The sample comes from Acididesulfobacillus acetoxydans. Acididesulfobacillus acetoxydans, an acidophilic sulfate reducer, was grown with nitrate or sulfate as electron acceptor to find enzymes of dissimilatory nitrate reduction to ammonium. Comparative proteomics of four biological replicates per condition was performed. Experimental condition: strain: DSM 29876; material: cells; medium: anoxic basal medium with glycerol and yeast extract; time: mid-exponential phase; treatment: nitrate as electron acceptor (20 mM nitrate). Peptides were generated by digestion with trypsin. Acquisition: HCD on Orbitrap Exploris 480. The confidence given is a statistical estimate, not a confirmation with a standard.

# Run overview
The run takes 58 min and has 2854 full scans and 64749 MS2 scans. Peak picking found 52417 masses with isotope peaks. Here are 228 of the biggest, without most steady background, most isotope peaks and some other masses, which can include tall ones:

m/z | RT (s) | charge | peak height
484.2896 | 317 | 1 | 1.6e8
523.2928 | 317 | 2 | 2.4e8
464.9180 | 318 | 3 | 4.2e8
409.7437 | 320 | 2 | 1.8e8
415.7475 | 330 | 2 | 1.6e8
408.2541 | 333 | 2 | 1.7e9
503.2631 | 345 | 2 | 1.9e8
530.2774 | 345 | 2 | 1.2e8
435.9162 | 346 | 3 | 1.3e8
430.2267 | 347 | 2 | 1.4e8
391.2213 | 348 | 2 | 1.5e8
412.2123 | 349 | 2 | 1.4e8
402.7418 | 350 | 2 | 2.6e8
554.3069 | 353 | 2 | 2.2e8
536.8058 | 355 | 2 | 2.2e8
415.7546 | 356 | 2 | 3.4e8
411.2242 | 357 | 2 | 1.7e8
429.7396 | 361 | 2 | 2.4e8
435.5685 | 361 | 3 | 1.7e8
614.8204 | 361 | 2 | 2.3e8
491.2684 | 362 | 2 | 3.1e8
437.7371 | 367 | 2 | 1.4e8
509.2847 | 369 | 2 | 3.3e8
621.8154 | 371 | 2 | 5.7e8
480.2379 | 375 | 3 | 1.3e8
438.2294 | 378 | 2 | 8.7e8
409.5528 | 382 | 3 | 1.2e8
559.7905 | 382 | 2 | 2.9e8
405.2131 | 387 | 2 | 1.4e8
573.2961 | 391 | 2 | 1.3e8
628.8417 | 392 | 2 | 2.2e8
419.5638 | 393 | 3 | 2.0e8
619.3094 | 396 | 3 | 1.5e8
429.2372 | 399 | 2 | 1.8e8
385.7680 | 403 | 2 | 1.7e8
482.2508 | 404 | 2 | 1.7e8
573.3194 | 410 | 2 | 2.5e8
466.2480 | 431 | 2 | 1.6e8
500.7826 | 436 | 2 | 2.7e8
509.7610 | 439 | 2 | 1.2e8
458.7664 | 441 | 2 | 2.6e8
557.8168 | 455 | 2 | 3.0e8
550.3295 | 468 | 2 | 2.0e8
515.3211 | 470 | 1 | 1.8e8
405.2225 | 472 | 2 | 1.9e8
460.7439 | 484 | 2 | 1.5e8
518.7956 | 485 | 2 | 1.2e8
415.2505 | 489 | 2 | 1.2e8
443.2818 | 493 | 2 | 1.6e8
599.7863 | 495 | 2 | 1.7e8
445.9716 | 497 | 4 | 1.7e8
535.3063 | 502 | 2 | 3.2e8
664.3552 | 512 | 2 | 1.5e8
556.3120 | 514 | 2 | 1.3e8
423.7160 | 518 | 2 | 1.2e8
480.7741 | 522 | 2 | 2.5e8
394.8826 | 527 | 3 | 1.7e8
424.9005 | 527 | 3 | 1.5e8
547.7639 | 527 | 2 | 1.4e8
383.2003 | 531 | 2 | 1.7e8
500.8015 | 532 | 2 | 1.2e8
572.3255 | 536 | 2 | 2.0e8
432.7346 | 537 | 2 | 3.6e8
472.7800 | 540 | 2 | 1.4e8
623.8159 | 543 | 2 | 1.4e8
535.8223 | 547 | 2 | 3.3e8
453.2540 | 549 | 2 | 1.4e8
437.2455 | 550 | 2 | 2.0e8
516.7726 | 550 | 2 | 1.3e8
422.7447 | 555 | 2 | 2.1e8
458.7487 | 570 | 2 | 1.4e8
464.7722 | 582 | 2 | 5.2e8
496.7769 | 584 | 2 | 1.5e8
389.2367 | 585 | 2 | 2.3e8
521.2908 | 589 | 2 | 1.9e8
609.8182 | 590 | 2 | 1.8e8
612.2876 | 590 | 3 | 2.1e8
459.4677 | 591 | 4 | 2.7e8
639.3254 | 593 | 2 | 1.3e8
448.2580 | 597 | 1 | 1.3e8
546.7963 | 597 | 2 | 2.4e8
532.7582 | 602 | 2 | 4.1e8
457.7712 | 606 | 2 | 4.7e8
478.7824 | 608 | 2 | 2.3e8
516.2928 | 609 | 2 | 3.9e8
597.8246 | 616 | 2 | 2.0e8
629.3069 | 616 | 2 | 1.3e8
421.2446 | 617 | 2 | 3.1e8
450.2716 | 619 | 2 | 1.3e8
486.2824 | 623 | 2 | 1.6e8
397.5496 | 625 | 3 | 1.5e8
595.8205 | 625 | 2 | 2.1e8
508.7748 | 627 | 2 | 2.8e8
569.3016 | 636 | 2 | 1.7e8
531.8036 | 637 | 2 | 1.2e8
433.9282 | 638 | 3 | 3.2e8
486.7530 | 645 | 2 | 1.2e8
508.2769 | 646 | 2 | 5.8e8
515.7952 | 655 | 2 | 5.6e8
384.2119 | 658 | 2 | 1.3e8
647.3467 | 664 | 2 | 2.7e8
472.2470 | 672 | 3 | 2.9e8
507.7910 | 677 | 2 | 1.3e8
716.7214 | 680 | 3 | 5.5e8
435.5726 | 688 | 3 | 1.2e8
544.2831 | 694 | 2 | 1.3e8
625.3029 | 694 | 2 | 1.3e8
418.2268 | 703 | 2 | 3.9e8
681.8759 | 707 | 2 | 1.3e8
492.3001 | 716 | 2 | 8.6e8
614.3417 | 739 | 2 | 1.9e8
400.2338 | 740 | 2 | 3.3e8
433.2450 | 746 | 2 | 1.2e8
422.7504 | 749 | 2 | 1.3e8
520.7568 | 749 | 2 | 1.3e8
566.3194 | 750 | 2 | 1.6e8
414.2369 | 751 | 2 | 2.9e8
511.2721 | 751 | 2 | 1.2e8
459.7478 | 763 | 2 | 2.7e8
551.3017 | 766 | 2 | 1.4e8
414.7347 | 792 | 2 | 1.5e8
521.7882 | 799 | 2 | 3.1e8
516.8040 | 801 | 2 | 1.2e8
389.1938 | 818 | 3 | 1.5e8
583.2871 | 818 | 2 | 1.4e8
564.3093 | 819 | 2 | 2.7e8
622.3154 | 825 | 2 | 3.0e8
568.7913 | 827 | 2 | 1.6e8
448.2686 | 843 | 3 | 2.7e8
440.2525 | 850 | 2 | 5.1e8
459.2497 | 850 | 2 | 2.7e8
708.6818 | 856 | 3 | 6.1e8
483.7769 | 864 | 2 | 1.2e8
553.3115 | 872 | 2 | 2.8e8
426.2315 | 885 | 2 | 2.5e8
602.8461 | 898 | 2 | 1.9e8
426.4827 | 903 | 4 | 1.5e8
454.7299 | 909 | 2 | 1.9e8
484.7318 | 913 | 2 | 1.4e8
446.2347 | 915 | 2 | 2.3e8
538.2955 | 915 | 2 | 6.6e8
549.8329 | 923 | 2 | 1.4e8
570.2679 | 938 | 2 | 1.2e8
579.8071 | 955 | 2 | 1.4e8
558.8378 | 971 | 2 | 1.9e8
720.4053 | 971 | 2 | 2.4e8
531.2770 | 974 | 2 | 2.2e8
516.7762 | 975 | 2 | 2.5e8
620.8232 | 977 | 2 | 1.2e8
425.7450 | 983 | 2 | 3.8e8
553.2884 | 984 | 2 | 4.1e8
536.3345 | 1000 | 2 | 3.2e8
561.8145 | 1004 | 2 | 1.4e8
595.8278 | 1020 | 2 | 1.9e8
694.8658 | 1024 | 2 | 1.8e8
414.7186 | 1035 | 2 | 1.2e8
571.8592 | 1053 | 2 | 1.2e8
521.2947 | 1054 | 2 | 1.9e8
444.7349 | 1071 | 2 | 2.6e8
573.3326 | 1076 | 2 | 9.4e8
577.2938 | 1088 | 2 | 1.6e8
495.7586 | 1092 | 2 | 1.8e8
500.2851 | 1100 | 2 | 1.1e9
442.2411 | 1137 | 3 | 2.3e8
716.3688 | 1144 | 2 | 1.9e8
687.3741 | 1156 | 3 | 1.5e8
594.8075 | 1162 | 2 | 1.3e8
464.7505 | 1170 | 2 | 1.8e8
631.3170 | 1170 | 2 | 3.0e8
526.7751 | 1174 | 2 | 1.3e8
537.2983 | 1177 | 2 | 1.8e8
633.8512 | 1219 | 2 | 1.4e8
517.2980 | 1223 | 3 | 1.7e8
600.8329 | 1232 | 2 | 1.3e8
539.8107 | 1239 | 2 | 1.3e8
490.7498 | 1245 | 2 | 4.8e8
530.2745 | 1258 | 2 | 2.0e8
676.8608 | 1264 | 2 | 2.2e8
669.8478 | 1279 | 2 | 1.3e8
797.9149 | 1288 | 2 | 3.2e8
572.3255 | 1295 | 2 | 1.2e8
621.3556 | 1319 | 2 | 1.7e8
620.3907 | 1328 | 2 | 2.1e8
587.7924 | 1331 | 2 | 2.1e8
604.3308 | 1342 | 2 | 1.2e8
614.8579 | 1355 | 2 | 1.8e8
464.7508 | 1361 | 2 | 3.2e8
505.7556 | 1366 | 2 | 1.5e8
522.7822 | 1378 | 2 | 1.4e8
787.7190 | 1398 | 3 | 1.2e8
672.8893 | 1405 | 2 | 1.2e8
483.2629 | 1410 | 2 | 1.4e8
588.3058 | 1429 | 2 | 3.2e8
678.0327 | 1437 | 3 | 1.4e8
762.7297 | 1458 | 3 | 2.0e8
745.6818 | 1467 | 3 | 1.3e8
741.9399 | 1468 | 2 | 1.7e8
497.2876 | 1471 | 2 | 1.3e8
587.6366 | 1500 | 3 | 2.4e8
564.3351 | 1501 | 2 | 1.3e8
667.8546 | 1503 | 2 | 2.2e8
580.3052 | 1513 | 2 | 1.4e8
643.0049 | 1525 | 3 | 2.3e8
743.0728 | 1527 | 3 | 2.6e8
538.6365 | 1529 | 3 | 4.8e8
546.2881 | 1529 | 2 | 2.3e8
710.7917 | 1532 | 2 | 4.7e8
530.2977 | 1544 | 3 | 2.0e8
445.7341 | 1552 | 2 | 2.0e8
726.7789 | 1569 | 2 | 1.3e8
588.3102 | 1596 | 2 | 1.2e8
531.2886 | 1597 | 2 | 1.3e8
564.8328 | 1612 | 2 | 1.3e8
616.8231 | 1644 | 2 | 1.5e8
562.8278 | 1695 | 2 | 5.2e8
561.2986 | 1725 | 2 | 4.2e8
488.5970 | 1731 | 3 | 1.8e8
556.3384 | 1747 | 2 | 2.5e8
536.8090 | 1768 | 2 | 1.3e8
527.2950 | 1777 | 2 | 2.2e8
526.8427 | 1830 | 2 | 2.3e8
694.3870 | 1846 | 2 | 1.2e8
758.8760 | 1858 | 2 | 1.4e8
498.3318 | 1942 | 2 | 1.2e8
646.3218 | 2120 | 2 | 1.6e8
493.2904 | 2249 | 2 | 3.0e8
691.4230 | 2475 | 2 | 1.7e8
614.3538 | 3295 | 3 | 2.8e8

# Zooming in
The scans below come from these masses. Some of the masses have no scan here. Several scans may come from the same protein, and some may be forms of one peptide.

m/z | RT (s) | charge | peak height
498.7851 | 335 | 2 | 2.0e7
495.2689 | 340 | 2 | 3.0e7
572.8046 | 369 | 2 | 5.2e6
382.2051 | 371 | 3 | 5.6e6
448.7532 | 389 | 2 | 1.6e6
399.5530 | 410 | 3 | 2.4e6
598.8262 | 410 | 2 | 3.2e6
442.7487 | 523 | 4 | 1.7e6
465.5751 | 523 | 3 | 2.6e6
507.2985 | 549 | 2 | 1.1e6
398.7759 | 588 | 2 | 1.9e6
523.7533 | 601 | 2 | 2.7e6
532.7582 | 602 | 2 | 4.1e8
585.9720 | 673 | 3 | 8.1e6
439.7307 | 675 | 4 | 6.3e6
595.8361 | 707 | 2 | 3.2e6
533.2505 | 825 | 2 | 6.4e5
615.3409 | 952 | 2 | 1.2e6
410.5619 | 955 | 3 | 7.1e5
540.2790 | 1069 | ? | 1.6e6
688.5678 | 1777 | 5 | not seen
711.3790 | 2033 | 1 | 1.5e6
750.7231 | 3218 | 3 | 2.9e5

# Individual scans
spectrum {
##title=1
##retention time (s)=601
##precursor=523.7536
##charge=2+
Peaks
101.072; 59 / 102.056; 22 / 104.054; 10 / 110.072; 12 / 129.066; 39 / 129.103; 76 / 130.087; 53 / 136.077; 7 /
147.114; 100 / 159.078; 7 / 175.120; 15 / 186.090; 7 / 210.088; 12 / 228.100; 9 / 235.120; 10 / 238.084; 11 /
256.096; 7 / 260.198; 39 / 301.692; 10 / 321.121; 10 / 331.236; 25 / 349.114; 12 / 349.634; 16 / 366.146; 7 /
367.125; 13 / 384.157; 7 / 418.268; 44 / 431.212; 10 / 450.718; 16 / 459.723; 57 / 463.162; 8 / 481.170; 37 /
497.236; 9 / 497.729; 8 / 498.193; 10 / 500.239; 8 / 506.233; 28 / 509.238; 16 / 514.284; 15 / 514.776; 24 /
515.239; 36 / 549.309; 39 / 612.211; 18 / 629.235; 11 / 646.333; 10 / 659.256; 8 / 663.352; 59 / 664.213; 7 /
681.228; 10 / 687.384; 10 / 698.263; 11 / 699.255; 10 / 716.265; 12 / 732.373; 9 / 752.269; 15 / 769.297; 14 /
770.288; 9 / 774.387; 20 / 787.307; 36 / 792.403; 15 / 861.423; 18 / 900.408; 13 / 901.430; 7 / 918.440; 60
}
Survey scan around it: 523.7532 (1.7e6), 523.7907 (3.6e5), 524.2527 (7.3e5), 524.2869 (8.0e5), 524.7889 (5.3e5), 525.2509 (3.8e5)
Best match: GAGS(-18.01)ENMSALK
Match probability: 70%
Other candidates: GAGSE(-18.01)NMSALK (confidence 15%)
The fragments leave the site open.
Fragment ions under the best match: {"147.114": "y1 +K", "260.198": "y2 +L", "331.236": "y3 +A", "418.268": "y4 +S", "549.309": "y5 +M", "663.352": "y6 +N", "792.403": "y7 +E", "861.423": "y8 +S(-18.01)", "431.212": "y8++", "918.440": "y9 +G", "459.723": "y9++", "129.066": "b2 +GA", "186.090": "b3 +G", "384.157": "b5 +S(-18.01)E", "498.193": "b6 +N", "629.235": "b7 +M", "716.265": "b8 +S", "787.307": "b9 +A", "129.103": "y1-H2O", "130.087": "y1-NH3", "774.387": "y7-H2O", "450.718": "y9-H2O++", "366.146": "b5-H2O", "481.170": "b6-NH3", "612.211": "b7-NH3", "698.263": "b8-H2O", "769.297": "b9-H2O", "770.288": "b9-NH3", "101.072": "a2", "515.239": "precursor-NH3++", "159.078": "SA internal", "238.084": "GS(-18.01)E-H2O internal", "256.096": "GS(-18.01)E internal", "102.056": "Imm-E", "104.054": "Imm-M"}

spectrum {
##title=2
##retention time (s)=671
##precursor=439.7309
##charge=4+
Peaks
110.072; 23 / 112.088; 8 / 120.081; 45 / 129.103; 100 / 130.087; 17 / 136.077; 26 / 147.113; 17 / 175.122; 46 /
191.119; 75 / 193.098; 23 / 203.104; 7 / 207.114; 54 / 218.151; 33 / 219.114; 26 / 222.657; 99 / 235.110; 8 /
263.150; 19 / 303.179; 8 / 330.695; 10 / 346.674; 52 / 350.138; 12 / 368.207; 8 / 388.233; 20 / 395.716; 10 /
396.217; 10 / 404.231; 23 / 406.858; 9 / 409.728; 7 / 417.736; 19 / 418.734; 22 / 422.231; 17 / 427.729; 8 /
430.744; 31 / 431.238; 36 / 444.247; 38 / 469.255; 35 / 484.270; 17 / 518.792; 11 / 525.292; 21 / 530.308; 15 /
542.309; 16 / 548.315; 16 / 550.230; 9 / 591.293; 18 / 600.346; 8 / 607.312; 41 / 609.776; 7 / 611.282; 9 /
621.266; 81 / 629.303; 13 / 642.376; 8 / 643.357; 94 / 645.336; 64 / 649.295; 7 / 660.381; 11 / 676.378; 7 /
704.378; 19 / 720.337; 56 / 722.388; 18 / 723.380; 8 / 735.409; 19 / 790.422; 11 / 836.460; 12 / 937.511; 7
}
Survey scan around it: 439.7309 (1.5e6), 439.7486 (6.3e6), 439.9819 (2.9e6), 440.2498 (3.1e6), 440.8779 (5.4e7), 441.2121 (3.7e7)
Best match: AYRDDVVTTKYPEAK
Match probability: 99%
Fragment ions: {"147.113": "y1 +K", "218.151": "y2 +A", "444.247": "y4 +PE", "607.312": "y5 +Y", "735.409": "y6 +K", "368.207": "y6++", "836.460": "y7 +T", "418.734": "y7++", "937.511": "y8 +T", "469.255": "y8++", "518.792": "y9++ +V", "235.110": "b2 +AY", "621.266": "b5 +RDD", "720.337": "b6 +V", "129.103": "y1-H2O", "130.087": "y1-NH3", "409.728": "y7-H2O++", "207.114": "a2", "550.230": "YRDD internal", "112.088": "Imm-R-NH3", "136.077": "Imm-Y"}
Probable second peptide in the scan: SFDVQGAR, charge 2, m/z 440.22; its peaks: y1 175.122, y3 303.179, b3 350.138, y4 431.238, y5 530.308, y6 645.336

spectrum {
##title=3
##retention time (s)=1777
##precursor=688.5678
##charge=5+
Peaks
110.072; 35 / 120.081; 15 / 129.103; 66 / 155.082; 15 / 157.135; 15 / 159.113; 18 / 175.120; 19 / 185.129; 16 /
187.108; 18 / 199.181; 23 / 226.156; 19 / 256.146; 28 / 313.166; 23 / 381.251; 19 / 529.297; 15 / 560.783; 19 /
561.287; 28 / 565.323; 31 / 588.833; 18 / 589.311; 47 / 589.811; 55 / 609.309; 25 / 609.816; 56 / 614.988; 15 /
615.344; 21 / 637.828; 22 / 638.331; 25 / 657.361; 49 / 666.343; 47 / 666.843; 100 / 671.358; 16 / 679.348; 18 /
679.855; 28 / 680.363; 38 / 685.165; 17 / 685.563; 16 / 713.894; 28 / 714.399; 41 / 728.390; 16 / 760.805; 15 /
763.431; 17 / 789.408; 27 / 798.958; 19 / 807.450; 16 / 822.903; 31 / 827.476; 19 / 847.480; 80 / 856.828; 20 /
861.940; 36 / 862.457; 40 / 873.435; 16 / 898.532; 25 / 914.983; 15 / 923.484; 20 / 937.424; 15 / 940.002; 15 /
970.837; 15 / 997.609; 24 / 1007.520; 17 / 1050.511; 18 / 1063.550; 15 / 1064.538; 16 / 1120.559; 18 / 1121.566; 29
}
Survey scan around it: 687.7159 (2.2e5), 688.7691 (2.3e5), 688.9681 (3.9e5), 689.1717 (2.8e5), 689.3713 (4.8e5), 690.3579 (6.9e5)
Best match: SVVKDPFDRVNTGDNTPAVIHYNIVAGDRIR
Match probability: 90%
Fragment ions: {"175.120": "y1 +R", "588.833": "y10++", "657.361": "y11++ +H", "713.894": "y12++ +I", "763.431": "y13++ +V", "798.958": "y14++ +A", "847.480": "y15++ +P", "565.323": "y15+++", "970.837": "y26+++", "187.108": "b2 +SV", "529.297": "b5 +VKD", "679.855": "b12++", "822.903": "b15++ +GDN", "873.435": "b16++ +T", "1063.550": "b20++", "256.146": "b5-H2O++", "159.113": "a2", "685.165": "precursor-NH3^5", "110.072": "Imm-H", "120.081": "Imm-F", "680.363": "b12++ M+1", "714.399": "y12++ M+1"}
Probable second peptide in the scan: APLVVALVGPTGVGK, charge 2, m/z 689.43; its peaks: b4 381.251, y7 615.344, y10 898.532, y11 997.609

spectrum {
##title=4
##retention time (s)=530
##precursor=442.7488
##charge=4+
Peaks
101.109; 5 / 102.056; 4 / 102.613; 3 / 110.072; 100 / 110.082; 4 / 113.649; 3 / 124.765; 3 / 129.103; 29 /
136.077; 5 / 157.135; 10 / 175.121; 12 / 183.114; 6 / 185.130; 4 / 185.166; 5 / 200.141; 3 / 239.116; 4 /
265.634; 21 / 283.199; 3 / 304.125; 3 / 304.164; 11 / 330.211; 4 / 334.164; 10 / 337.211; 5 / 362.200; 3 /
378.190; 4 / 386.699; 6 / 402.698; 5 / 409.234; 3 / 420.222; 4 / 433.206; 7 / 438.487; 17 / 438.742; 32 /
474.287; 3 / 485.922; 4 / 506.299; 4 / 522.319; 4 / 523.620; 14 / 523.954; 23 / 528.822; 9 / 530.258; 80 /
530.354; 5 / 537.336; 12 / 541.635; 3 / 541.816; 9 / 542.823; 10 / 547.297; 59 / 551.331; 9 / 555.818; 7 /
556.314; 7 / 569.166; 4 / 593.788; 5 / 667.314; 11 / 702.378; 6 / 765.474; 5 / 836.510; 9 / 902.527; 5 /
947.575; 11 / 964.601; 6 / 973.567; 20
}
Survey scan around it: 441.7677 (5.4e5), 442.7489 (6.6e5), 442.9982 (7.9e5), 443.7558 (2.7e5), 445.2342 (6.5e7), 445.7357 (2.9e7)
Best match: KALLRPVGEHHPEER
Match probability: 99%
Fragment ions: {"175.121": "y1 +R", "304.164": "y2 +E", "433.206": "y3 +E", "530.258": "y4 +P", "265.634": "y4++", "667.314": "y5 +H", "334.164": "y5++", "402.698": "y6++ +H", "593.788": "y10++", "485.922": "y12+++ +LR", "523.620": "y13+++ +L", "547.297": "y14+++ +A", "200.141": "b2 +KA", "964.601": "b9", "551.331": "b10++ +H", "183.114": "b2-NH3", "283.199": "b5-NH3++", "947.575": "b9-NH3", "474.287": "b9-NH3++", "542.823": "b10-NH3++", "101.109": "a1", "438.487": "precursor-NH3++++", "157.135": "AL-CO internal", "185.130": "AL internal", "102.056": "Imm-E", "110.072": "Imm-H", "438.742": "precursor-NH3++++ M+1", "523.954": "y13+++ M+1"}

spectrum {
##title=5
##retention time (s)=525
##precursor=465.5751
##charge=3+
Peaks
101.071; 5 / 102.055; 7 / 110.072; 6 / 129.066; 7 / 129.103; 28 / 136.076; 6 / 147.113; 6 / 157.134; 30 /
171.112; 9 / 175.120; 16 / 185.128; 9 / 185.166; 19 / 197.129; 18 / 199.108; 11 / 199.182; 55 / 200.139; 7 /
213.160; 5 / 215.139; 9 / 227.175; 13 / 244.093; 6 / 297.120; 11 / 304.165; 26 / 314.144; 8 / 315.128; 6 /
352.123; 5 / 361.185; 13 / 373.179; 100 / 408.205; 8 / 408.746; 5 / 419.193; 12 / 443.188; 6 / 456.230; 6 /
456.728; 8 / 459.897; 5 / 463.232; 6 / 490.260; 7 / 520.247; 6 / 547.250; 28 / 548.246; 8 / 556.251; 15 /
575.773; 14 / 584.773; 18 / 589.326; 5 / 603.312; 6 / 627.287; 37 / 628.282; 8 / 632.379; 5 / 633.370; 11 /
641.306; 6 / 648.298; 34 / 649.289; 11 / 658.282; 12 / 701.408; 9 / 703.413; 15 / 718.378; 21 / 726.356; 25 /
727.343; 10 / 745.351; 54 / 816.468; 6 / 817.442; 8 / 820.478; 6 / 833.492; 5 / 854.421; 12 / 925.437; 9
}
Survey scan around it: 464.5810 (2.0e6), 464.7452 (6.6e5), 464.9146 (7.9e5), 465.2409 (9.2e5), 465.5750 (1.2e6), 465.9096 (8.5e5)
Best match: LIENAQVAHDER
Match probability: 99%
Fragment ions: {"175.120": "y1 +R", "304.165": "y2 +E", "419.193": "y3 +D", "556.251": "y4 +H", "627.287": "y5 +A", "314.144": "y5++", "726.356": "y6 +V", "854.421": "y7 +Q", "925.437": "y8 +A", "463.232": "y8++", "520.247": "y9++ +N", "584.773": "y10++ +E", "641.306": "y11++ +I", "227.175": "b2 +LI", "575.773": "y10-H2O++", "199.182": "a2", "459.897": "precursor-NH3+++", "443.188": "ENAQ internal", "101.071": "Imm-Q", "102.055": "Imm-E", "110.072": "Imm-H"}

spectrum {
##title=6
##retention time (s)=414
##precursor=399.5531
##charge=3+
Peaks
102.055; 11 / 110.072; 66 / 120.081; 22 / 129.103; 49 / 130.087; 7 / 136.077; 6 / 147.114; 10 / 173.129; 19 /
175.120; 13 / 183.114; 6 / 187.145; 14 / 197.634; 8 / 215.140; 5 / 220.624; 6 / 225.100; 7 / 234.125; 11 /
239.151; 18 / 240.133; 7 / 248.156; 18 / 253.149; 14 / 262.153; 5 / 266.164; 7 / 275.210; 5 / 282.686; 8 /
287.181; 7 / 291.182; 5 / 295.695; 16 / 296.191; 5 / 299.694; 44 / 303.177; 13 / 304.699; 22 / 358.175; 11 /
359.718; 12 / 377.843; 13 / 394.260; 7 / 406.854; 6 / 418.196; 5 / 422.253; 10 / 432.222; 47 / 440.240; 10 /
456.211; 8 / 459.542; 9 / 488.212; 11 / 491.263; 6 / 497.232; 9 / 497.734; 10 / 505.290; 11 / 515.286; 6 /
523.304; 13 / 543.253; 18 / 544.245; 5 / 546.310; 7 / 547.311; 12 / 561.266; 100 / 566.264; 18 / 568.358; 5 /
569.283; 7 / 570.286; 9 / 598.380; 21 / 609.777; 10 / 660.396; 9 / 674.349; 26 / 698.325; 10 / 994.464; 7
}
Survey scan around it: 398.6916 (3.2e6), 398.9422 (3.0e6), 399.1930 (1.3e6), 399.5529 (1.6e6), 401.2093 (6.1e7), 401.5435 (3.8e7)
Best match: HKGVTLEGREA
Match probability: 99%
Fragment ions: {"432.222": "y4", "561.266": "y5 +E", "674.349": "y6 +L", "266.164": "b2 +HK", "422.253": "b4 +GV", "523.304": "b5 +T", "262.153": "b5++", "358.175": "y3-NH3", "543.253": "y5-H2O", "544.245": "y5-NH3", "248.156": "b2-H2O", "505.290": "b5-H2O", "253.149": "b5-H2O++", "394.260": "a4", "102.055": "Imm-E", "110.072": "Imm-H"}
Probable second peptide in the scan: LNFSHGTHEEHGAR, charge 4, m/z 398.69; its peaks: y1 175.120, y3 303.177, y4 440.240, y5 569.283, y6 698.325

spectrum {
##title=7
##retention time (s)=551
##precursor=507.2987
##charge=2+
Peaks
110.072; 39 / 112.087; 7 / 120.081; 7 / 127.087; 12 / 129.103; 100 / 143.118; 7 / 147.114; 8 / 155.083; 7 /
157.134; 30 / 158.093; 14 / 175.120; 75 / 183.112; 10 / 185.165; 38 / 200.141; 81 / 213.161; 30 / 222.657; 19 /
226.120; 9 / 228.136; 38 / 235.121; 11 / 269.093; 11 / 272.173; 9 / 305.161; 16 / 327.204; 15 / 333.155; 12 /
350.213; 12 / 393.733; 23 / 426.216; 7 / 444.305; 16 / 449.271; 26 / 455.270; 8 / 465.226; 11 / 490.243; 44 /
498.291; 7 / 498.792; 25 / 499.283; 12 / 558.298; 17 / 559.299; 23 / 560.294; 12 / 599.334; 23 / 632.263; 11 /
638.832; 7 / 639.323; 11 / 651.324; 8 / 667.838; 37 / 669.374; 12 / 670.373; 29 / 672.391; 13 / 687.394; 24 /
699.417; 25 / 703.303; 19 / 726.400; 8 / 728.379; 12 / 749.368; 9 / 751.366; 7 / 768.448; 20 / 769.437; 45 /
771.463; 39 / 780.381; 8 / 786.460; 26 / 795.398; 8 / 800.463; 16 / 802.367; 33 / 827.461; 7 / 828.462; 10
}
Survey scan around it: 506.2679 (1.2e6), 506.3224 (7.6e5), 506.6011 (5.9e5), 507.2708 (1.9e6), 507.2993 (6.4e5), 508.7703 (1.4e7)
Best match: NIVAGDRIR
Match probability: 99%
Fragment ions: {"175.120": "y1 +R", "444.305": "y3 +RI", "687.394": "y6 +AGD", "786.460": "y7 +V", "393.733": "y7++", "228.136": "b2 +NI", "327.204": "b3 +V", "455.270": "b5 +AG", "726.400": "b7 +DR", "158.093": "y1-NH3", "599.334": "y5-NH3", "669.374": "y6-H2O", "670.373": "y6-NH3", "768.448": "y7-H2O", "769.437": "y7-NH3", "200.141": "a2", "498.291": "precursor-H2O++", "498.792": "precursor-NH3++", "112.087": "Imm-R-NH3"}

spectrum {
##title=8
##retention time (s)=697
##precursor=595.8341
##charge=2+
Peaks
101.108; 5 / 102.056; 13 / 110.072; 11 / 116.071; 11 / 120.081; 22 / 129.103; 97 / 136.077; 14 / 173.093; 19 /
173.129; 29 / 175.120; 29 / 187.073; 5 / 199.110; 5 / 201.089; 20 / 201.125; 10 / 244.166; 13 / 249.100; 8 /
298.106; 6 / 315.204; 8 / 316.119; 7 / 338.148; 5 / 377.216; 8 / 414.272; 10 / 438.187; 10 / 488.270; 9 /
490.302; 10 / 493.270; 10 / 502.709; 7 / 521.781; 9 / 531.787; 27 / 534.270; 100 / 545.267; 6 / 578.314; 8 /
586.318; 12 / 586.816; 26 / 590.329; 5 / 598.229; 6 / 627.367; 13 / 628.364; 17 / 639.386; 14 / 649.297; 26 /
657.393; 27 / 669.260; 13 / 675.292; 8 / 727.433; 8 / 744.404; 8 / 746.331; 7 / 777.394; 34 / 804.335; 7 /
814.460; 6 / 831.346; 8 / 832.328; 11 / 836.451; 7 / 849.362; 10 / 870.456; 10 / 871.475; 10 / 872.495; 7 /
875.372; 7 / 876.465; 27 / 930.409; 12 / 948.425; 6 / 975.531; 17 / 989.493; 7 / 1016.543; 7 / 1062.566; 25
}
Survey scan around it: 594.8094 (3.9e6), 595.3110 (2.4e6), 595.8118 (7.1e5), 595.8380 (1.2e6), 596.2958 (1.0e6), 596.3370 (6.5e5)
Best match: KSVVKDPFDR
Match probability: 99%
Fragment ions: {"175.120": "y1 +R", "534.270": "y4 +PFD", "649.297": "y5 +D", "777.394": "y6 +K", "876.465": "y7 +V", "975.531": "y8 +V", "488.270": "y8++", "1062.566": "y9 +S", "531.787": "y9++", "315.204": "b3 +KSV", "414.272": "b4 +V", "657.393": "b6 +KD", "1016.543": "b9 +PFD", "199.110": "b2-NH3", "639.386": "b6-H2O", "101.108": "a1", "120.081": "Imm-F"}

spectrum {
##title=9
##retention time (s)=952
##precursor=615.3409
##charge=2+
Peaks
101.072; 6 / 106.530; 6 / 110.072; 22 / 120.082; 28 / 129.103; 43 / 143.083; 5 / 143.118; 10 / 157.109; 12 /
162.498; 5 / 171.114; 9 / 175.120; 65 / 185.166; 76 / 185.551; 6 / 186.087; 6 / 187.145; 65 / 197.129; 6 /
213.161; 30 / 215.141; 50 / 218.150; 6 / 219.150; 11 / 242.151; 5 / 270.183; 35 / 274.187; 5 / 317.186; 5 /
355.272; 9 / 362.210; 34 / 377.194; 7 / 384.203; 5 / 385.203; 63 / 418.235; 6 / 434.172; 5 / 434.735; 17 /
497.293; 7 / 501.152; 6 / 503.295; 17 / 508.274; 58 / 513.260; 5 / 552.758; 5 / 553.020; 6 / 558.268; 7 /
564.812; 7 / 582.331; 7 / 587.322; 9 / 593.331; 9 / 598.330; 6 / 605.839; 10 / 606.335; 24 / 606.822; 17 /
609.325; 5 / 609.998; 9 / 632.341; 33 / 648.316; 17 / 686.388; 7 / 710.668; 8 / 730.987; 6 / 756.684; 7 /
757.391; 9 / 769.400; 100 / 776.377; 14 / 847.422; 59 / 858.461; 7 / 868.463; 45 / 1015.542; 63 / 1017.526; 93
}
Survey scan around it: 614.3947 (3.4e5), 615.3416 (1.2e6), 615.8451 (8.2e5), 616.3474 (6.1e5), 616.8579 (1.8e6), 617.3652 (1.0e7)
Best match: TLFVHENTLR
Match probability: 99%
Fragment ions: {"175.120": "y1 +R", "503.295": "y4 +NTL", "632.341": "y5 +E", "769.400": "y6 +H", "385.203": "y6++", "868.463": "y7 +V", "434.735": "y7++", "1015.542": "y8 +F", "508.274": "y8++", "564.812": "y9++ +L", "215.141": "b2 +TL", "362.210": "b3 +F", "598.330": "b5 +VH", "157.109": "y1-H2O", "197.129": "b2-H2O", "187.145": "a2", "606.335": "precursor-H2O++", "606.822": "precursor-NH3++", "384.203": "FVH internal", "497.293": "LFVH internal", "110.072": "Imm-H", "120.082": "Imm-F"}
Probable second peptide in the scan: IVGIAQTEAEAK, charge 2, m/z 615.34; its peaks: b2 213.161, y2 218.150, b3 270.183, y4 418.235, y8 847.422, y10 1017.526

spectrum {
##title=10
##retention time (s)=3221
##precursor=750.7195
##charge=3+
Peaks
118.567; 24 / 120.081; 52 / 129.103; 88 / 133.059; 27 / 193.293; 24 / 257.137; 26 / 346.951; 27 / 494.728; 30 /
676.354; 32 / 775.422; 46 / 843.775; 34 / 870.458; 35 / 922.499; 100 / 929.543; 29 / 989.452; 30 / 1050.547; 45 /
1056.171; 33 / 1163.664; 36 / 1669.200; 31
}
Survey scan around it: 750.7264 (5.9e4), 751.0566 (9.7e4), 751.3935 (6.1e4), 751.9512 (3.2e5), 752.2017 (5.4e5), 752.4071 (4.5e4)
Best match: M(+15.99)GKPSDGLEGVLQFVVDTVDK
Match probability: 90%
Fragment ions: {"676.354": "y6", "775.422": "y7 +V", "922.499": "y8 +F", "1050.547": "y9 +Q", "494.728": "b10++", "129.103": "y1-H2O", "120.081": "Imm-F"}

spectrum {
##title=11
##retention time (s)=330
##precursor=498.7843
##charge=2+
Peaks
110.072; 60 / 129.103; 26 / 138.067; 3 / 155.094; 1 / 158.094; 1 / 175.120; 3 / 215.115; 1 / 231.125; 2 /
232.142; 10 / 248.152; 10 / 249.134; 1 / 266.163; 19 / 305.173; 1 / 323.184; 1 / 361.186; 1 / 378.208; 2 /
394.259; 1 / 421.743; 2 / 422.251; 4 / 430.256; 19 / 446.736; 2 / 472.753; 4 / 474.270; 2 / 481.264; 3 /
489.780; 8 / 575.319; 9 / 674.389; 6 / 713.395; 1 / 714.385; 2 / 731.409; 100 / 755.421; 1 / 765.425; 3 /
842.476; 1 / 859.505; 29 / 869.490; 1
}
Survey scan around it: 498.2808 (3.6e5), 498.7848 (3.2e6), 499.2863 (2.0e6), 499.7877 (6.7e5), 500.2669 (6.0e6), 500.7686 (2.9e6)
Compared with scan 6, the neutral mass is about 200.08 Da lighter. The peaks in common include scan 6's b2 and b4. Shifted by that mass: that scan's y4 to 232.142 (y2 here), y5 to 361.186 (y3 here), y6 to 474.270 (y4 here).
Best match: HKGVTLEGR
Match probability: 99%
Fragment ions: {"175.120": "y1 +R", "232.142": "y2 +G", "361.186": "y3 +E", "474.270": "y4 +L", "575.319": "y5 +T", "674.389": "y6 +V", "731.409": "y7 +G", "859.505": "y8 +K", "430.256": "y8++", "266.163": "b2 +HK", "323.184": "b3 +G", "422.251": "b4 +V", "765.425": "b7 +TLE", "158.094": "y1-NH3", "215.115": "y2-NH3", "713.395": "y7-H2O", "714.385": "y7-NH3", "842.476": "y8-NH3", "421.743": "y8-NH3++", "248.152": "b2-H2O", "249.134": "b2-NH3", "305.173": "b3-H2O", "394.259": "a4", "489.780": "precursor-H2O++", "110.072": "Imm-H"}

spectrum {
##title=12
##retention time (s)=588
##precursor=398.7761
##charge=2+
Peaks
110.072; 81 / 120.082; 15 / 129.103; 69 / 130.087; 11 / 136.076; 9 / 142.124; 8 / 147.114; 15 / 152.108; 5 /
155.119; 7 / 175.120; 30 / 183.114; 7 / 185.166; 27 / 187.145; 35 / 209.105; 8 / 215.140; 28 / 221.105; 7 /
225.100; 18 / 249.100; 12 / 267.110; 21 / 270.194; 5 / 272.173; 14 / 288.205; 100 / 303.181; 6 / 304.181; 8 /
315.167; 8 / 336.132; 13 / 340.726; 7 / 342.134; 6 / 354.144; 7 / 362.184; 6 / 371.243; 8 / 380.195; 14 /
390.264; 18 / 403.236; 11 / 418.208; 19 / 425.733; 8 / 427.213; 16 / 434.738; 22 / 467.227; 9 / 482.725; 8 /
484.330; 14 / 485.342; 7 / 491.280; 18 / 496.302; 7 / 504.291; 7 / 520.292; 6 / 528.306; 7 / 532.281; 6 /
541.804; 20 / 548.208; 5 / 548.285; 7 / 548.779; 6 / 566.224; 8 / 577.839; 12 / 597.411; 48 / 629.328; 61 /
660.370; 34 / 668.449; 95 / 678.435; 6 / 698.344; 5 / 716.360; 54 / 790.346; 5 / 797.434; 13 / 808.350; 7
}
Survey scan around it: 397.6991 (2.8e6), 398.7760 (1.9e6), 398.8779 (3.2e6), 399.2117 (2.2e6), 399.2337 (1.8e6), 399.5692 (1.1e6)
Best match: KALLRPV
Match probability: 99%
Fragment ions: {"215.140": "y2 +PV", "371.243": "y3 +R", "484.330": "y4 +L", "597.411": "y5 +L", "668.449": "y6 +A", "183.114": "b2-NH3", "390.264": "precursor-NH3++"}

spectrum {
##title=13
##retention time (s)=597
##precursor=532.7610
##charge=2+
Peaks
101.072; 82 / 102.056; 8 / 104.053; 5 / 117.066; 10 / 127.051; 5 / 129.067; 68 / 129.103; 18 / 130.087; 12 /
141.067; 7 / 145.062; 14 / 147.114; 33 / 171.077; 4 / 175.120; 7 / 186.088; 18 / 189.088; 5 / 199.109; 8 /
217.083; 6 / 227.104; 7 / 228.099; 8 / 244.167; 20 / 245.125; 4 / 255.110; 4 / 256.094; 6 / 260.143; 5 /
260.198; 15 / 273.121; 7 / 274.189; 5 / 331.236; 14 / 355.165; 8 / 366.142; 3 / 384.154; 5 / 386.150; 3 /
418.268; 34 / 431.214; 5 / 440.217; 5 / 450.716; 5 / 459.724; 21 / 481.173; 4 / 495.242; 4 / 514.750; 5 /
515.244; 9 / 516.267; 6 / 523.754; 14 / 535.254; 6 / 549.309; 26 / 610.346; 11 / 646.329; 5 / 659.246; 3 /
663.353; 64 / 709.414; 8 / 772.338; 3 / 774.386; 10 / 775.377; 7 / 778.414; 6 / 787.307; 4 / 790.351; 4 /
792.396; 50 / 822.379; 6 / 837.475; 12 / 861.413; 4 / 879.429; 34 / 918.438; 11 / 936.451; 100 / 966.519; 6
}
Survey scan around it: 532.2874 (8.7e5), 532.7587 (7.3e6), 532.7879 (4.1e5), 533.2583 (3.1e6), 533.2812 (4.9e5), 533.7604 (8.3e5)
Best match: GAGSENMSALK
Match probability: 99%
Fragment ions: {"147.114": "y1 +K", "260.198": "y2 +L", "331.236": "y3 +A", "418.268": "y4 +S", "549.309": "y5 +M", "663.353": "y6 +N", "792.396": "y7 +E", "879.429": "y8 +S", "440.217": "y8++", "936.451": "y9 +G", "129.067": "b2 +GA", "186.088": "b3 +G", "273.121": "b4 +S", "129.103": "y1-H2O", "130.087": "y1-NH3", "646.329": "y6-NH3", "774.386": "y7-H2O", "775.377": "y7-NH3", "861.413": "y8-H2O", "431.214": "y8-H2O++", "918.438": "y9-H2O", "459.724": "y9-H2O++", "495.242": "y10-H2O++", "255.110": "b4-H2O", "384.154": "b5-H2O", "787.307": "b9-H2O", "101.072": "a2", "245.125": "a4", "523.754": "precursor-H2O++", "117.066": "GS-CO internal", "127.051": "GS-H2O internal", "145.062": "GS internal", "189.088": "SE-CO internal", "217.083": "SE internal", "102.056": "Imm-E", "104.053": "Imm-M"}

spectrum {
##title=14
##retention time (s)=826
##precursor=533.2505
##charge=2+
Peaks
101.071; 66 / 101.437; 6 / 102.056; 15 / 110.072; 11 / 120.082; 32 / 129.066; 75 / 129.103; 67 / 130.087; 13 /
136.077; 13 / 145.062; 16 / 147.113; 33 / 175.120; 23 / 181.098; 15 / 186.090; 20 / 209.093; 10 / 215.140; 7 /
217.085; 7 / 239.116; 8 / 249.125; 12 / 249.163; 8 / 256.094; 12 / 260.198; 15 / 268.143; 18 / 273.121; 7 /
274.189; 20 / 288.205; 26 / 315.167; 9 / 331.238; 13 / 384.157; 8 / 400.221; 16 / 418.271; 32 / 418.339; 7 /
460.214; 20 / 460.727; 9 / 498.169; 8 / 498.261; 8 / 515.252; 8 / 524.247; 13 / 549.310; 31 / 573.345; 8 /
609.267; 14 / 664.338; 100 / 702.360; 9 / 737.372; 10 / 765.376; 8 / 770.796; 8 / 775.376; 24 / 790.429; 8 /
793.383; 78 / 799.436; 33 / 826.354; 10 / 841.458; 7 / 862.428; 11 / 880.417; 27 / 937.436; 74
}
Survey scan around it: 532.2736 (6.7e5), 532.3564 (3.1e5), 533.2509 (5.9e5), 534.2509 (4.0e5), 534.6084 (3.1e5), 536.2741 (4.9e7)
Compared with scan 13, this peptide measures about 0.98 Da heavier. Recurring here: scan 13's b2, b3, b4, y1, y2, y3, y4 and y5. Moved by the same mass: scan 13's y6 to 664.338, y7 to 793.383, y8 to 880.417, y9 to 937.436.
Best match: GAGSEN(+0.98)MSALK
Match probability: 99%
Fragment ions: {"147.113": "y1 +K", "260.198": "y2 +L", "331.238": "y3 +A", "418.271": "y4 +S", "549.310": "y5 +M", "664.338": "y6 +N(+0.98)", "793.383": "y7 +E", "880.417": "y8 +S", "937.436": "y9 +G", "129.066": "b2 +GA", "186.090": "b3 +G", "273.121": "b4 +S", "129.103": "y1-H2O", "130.087": "y1-NH3", "775.376": "y7-H2O", "460.214": "y9-H2O++", "384.157": "b5-H2O", "101.071": "a2", "524.247": "precursor-H2O++", "145.062": "GS internal", "217.085": "SE internal", "102.056": "Imm-E"}

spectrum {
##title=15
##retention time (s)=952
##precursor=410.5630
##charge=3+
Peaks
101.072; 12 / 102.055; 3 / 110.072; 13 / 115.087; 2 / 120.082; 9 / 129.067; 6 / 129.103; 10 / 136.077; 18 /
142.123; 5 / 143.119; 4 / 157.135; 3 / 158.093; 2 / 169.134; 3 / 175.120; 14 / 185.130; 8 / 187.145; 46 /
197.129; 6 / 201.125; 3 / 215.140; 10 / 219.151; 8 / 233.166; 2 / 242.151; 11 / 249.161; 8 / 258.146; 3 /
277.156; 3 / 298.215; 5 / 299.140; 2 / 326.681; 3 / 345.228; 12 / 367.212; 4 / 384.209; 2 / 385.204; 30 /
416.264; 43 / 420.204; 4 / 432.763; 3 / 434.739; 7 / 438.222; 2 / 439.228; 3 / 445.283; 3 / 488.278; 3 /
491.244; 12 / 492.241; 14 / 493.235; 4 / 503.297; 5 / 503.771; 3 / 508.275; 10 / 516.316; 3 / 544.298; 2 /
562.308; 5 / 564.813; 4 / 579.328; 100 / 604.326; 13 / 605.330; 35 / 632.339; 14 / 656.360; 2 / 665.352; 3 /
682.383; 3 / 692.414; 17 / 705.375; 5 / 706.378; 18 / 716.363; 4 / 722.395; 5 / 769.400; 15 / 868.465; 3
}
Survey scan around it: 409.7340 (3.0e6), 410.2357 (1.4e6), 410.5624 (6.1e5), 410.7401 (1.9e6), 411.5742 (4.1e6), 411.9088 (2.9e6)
The same neutral mass as scan 9, at another charge and at about the same time. Shared peaks include scan 9's y4, y5, y6, y6++, y7, y7++, y8++ and y9++.
Best match: TLFVHENTLR
Match probability: 99%
Fragment ions: {"175.120": "y1 +R", "503.297": "y4 +NTL", "632.339": "y5 +E", "769.400": "y6 +H", "385.204": "y6++", "868.465": "y7 +V", "434.739": "y7++", "508.275": "y8++ +F", "564.813": "y9++ +L", "215.140": "b2 +TL", "158.093": "y1-NH3", "197.129": "b2-H2O", "187.145": "a2", "102.055": "Imm-E", "110.072": "Imm-H", "120.082": "Imm-F"}
Probable second peptide in the scan: GAIYAGIR, charge 2, m/z 410.74; its peaks: b2 129.067, b3 242.151, y3 345.228, y4 416.264, y5 579.328, y6 692.414

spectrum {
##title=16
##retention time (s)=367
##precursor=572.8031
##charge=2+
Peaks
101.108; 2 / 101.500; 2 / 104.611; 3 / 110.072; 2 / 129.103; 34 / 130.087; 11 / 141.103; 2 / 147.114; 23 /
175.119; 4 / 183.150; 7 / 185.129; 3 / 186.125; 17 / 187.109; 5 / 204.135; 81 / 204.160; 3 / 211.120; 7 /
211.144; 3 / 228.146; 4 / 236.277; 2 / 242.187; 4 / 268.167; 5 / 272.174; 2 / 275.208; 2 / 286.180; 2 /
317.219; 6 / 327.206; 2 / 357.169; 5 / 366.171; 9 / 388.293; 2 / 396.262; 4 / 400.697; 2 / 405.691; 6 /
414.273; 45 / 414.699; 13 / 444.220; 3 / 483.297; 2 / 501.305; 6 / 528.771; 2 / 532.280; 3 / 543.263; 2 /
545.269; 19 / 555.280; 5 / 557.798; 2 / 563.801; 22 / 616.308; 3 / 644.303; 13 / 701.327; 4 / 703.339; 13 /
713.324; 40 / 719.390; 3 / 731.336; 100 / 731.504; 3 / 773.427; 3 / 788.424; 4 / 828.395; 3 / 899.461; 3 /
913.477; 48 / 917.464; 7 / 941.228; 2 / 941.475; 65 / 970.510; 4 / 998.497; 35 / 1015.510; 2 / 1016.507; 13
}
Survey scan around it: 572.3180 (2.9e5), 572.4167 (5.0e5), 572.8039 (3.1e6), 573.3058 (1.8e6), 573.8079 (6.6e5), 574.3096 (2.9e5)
Best match: ARESEASPLGK
Match probability: 99%
Fragment ions: {"147.114": "y1 +K", "204.135": "y2 +G", "317.219": "y3 +L", "414.273": "y4 +P", "501.305": "y5 +S", "788.424": "y8 +SEA", "917.464": "y9 +E", "228.146": "b2 +AR", "444.220": "b4 +ES", "644.303": "b6 +EA", "731.336": "b7 +S", "366.171": "b7++", "828.395": "b8 +P", "414.699": "b8++", "941.475": "b9 +L", "998.497": "b10 +G", "129.103": "y1-H2O", "130.087": "y1-NH3", "186.125": "y2-H2O", "187.109": "y2-NH3", "396.262": "y4-H2O", "483.297": "y5-H2O", "899.461": "y9-H2O", "528.771": "y10-NH3++", "211.120": "b2-NH3", "713.324": "b7-H2O", "357.169": "b7-H2O++", "405.691": "b8-H2O++", "616.308": "a6", "703.339": "a7", "913.477": "a9", "563.801": "precursor-H2O++", "183.150": "PL-CO internal", "211.144": "PL internal", "268.167": "PLG internal", "101.108": "Imm-K"}

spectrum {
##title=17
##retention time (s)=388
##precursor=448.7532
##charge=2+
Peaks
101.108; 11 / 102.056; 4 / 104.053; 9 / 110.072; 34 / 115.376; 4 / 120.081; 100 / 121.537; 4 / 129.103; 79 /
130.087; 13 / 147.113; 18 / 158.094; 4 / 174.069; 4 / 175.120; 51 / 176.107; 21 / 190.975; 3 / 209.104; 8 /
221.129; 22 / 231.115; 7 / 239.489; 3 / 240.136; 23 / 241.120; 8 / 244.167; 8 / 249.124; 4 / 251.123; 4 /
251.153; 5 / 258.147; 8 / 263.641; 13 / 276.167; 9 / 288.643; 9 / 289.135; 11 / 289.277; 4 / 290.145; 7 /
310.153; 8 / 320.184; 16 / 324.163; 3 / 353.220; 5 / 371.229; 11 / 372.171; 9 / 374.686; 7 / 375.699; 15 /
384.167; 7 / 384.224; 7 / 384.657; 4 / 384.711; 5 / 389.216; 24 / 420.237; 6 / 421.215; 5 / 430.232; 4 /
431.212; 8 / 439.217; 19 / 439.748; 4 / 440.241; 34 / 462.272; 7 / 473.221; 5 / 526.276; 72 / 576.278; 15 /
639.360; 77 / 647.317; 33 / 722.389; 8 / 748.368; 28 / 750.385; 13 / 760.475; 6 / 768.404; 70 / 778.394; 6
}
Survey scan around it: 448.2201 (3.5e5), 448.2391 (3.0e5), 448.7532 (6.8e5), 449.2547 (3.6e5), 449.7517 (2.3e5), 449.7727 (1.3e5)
Best match: KEIHVDR
Match probability: 99%
Fragment ions: {"175.120": "y1 +R", "290.145": "y2 +D", "389.216": "y3 +V", "526.276": "y4 +H", "263.641": "y4++", "639.360": "y5 +I", "320.184": "y5++", "768.404": "y6 +E", "258.147": "b2 +KE", "371.229": "b3 +I", "722.389": "b6 +HVD", "158.094": "y1-NH3", "375.699": "y6-H2O++", "240.136": "b2-H2O", "241.120": "b2-NH3", "353.220": "b3-H2O", "101.108": "a1", "439.748": "precursor-H2O++", "440.241": "precursor-NH3++", "251.153": "IH internal", "102.056": "Imm-E", "110.072": "Imm-H"}

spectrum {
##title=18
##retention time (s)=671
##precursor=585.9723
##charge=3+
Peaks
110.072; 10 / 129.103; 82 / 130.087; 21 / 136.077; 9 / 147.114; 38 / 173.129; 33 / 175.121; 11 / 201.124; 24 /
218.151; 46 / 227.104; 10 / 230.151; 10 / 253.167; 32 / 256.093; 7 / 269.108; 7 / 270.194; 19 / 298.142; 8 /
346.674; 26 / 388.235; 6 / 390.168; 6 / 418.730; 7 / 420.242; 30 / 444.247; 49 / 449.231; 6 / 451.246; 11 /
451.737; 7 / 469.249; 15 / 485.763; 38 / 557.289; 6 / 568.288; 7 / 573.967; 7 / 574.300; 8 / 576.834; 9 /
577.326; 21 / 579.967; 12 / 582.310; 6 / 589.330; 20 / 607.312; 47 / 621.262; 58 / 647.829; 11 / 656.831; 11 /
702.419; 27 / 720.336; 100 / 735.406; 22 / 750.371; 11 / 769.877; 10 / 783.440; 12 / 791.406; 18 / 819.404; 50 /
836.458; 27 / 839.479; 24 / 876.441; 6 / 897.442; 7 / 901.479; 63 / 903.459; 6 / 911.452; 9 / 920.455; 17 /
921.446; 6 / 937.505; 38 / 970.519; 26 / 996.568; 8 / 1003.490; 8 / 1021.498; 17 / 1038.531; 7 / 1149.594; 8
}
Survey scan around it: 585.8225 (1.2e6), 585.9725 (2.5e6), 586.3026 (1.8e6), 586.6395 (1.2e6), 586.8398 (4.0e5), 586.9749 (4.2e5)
The same neutral mass as scan 2, in a different charge state and at about the same time. Recurring here: that scan's y2, y4, y5, y6, y7, y7++, y8 and y8++.
Best match: AYRDDVVTTKYPEAK
Match probability: 99%
Fragment ions: {"147.114": "y1 +K", "218.151": "y2 +A", "444.247": "y4 +PE", "607.312": "y5 +Y", "735.406": "y6 +K", "836.458": "y7 +T", "418.730": "y7++", "937.505": "y8 +T", "469.249": "y8++", "621.262": "b5", "720.336": "b6 +V", "819.404": "b7 +V", "920.455": "b8 +T", "1021.498": "b9 +T", "1149.594": "b10 +K", "656.831": "b11++ +Y", "769.877": "b13++ +PE", "129.103": "y1-H2O", "130.087": "y1-NH3", "201.124": "y2-NH3", "1003.490": "b9-H2O", "647.829": "b11-H2O++", "791.406": "a7", "579.967": "precursor-H2O+++", "227.104": "PE internal", "230.151": "TK internal", "298.142": "PEA internal", "390.168": "YPE internal", "136.077": "Imm-Y"}
Probable second peptide in the scan: TVMHINSQIK, charge 2, m/z 585.82; its peaks: b5 582.310, y5 589.330, y6 702.419, y7 839.479, y8 970.519

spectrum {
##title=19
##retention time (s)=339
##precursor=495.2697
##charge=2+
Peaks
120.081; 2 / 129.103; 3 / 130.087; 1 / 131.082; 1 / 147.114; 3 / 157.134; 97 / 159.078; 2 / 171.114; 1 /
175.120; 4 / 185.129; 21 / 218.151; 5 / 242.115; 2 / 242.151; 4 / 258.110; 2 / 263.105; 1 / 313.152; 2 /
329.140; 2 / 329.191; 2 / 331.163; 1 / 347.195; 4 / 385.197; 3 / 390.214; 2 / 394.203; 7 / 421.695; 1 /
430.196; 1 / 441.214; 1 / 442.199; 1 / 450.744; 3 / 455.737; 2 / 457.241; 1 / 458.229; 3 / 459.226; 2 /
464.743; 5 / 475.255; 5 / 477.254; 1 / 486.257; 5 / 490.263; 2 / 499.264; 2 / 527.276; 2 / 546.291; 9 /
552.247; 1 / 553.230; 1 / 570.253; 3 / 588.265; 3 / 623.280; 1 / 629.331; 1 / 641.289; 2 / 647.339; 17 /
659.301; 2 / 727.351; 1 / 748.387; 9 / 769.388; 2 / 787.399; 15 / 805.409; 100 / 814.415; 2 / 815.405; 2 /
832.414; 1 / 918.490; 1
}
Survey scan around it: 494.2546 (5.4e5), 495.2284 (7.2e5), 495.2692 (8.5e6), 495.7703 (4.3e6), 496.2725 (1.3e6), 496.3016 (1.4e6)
Best match: AIGTTAQEAK
Match probability: 99%
Fragment ions: {"147.114": "y1 +K", "218.151": "y2 +A", "347.195": "y3 +E", "475.255": "y4 +Q", "546.291": "y5 +A", "647.339": "y6 +T", "748.387": "y7 +T", "805.409": "y8 +G", "918.490": "y9 +I", "185.129": "b2 +AI", "242.151": "b3 +G", "129.103": "y1-H2O", "130.087": "y1-NH3", "457.241": "y4-H2O", "458.229": "y4-NH3", "629.331": "y6-H2O", "787.399": "y8-H2O", "394.203": "y8-H2O++", "450.744": "y9-H2O++", "157.134": "a2", "131.082": "GT-CO internal", "159.078": "GT internal", "171.114": "IG internal", "258.110": "QE internal", "331.163": "GTTA internal", "430.196": "TAQE internal"}

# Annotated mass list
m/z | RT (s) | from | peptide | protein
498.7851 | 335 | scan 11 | HKGVTLEGR | Fumarate hydratase (A0A8S0W653)
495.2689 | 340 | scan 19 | AIGTTAQEAK | 3-methyl-2-oxobutanoate hydroxymethyltransferase (A0A8S0W6R3)
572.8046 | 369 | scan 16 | ARESEASPLGK | Fumarate hydratase (A0A8S0W653)
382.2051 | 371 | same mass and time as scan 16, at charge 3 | ARESEASPLGK | Fumarate hydratase (A0A8S0W653)
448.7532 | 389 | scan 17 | KEIHVDR | Fumarate hydratase (A0A8S0W653)
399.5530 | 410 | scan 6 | HKGVTLEGREA | Fumarate hydratase (A0A8S0W653)
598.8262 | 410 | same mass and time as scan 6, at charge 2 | HKGVTLEGREA | Fumarate hydratase (A0A8S0W653)
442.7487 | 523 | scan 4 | KALLRPVGEHHPEER | Fumarate hydratase (A0A8S0W653)
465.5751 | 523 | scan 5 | LIENAQVAHDER | Fumarate hydratase (A0A8S0W653)
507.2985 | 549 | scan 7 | NIVAGDRIR | Fumarate hydratase (A0A8S0W653)
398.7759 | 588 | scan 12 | KALLRPV | Fumarate hydratase (A0A8S0W653)
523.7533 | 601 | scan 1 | GAGS(-18.01)ENMSALK (site uncertain) | Fumarate hydratase (A0A8S0W653)
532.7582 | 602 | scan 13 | GAGSENMSALK | Fumarate hydratase (A0A8S0W653)
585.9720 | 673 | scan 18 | AYRDDVVTTKYPEAK | 3-methyl-2-oxobutanoate hydroxymethyltransferase (A0A8S0W6R3)
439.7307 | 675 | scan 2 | AYRDDVVTTKYPEAK | 3-methyl-2-oxobutanoate hydroxymethyltransferase (A0A8S0W6R3)
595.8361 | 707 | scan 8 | KSVVKDPFDR | Fumarate hydratase (A0A8S0W653)
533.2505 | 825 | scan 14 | GAGSEN(+0.98)MSALK | Fumarate hydratase (A0A8S0W653)
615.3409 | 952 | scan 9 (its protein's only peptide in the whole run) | TLFVHENTLR | PucR C-terminal helix-turn-helix domain protein (A0A8S0VY46) (rests on one peptide)
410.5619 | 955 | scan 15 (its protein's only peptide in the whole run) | TLFVHENTLR | PucR C-terminal helix-turn-helix domain protein (A0A8S0VY46) (rests on one peptide)
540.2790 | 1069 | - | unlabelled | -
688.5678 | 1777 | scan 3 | SVVKDPFDRVNTGDNTPAVIHYNIVAGDRIR | Fumarate hydratase (A0A8S0W653)
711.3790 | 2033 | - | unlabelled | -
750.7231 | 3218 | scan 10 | M(+15.99)GKPSDGLEGVLQFVVDTVDK | Fumarate hydratase (A0A8S0W653)

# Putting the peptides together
- Scans 1, 3, 4, 5, 6, 7, 8, 10, 11, 12, 13, 14, 16 and 17: 12 peptides of Fumarate hydratase (DEACI_0125, A0A8S0W653). These scans cover residues 2-8, 35-45, 51-62, 108-139, 146-177, 205-219 and 275-285 of its 285 residues.
- Scans 2, 18 and 19: 2 peptides of 3-methyl-2-oxobutanoate hydroxymethyltransferase (DEACI_0739, A0A8S0W6R3). These scans cover residues 159-168 and 253-267 of its 285 residues.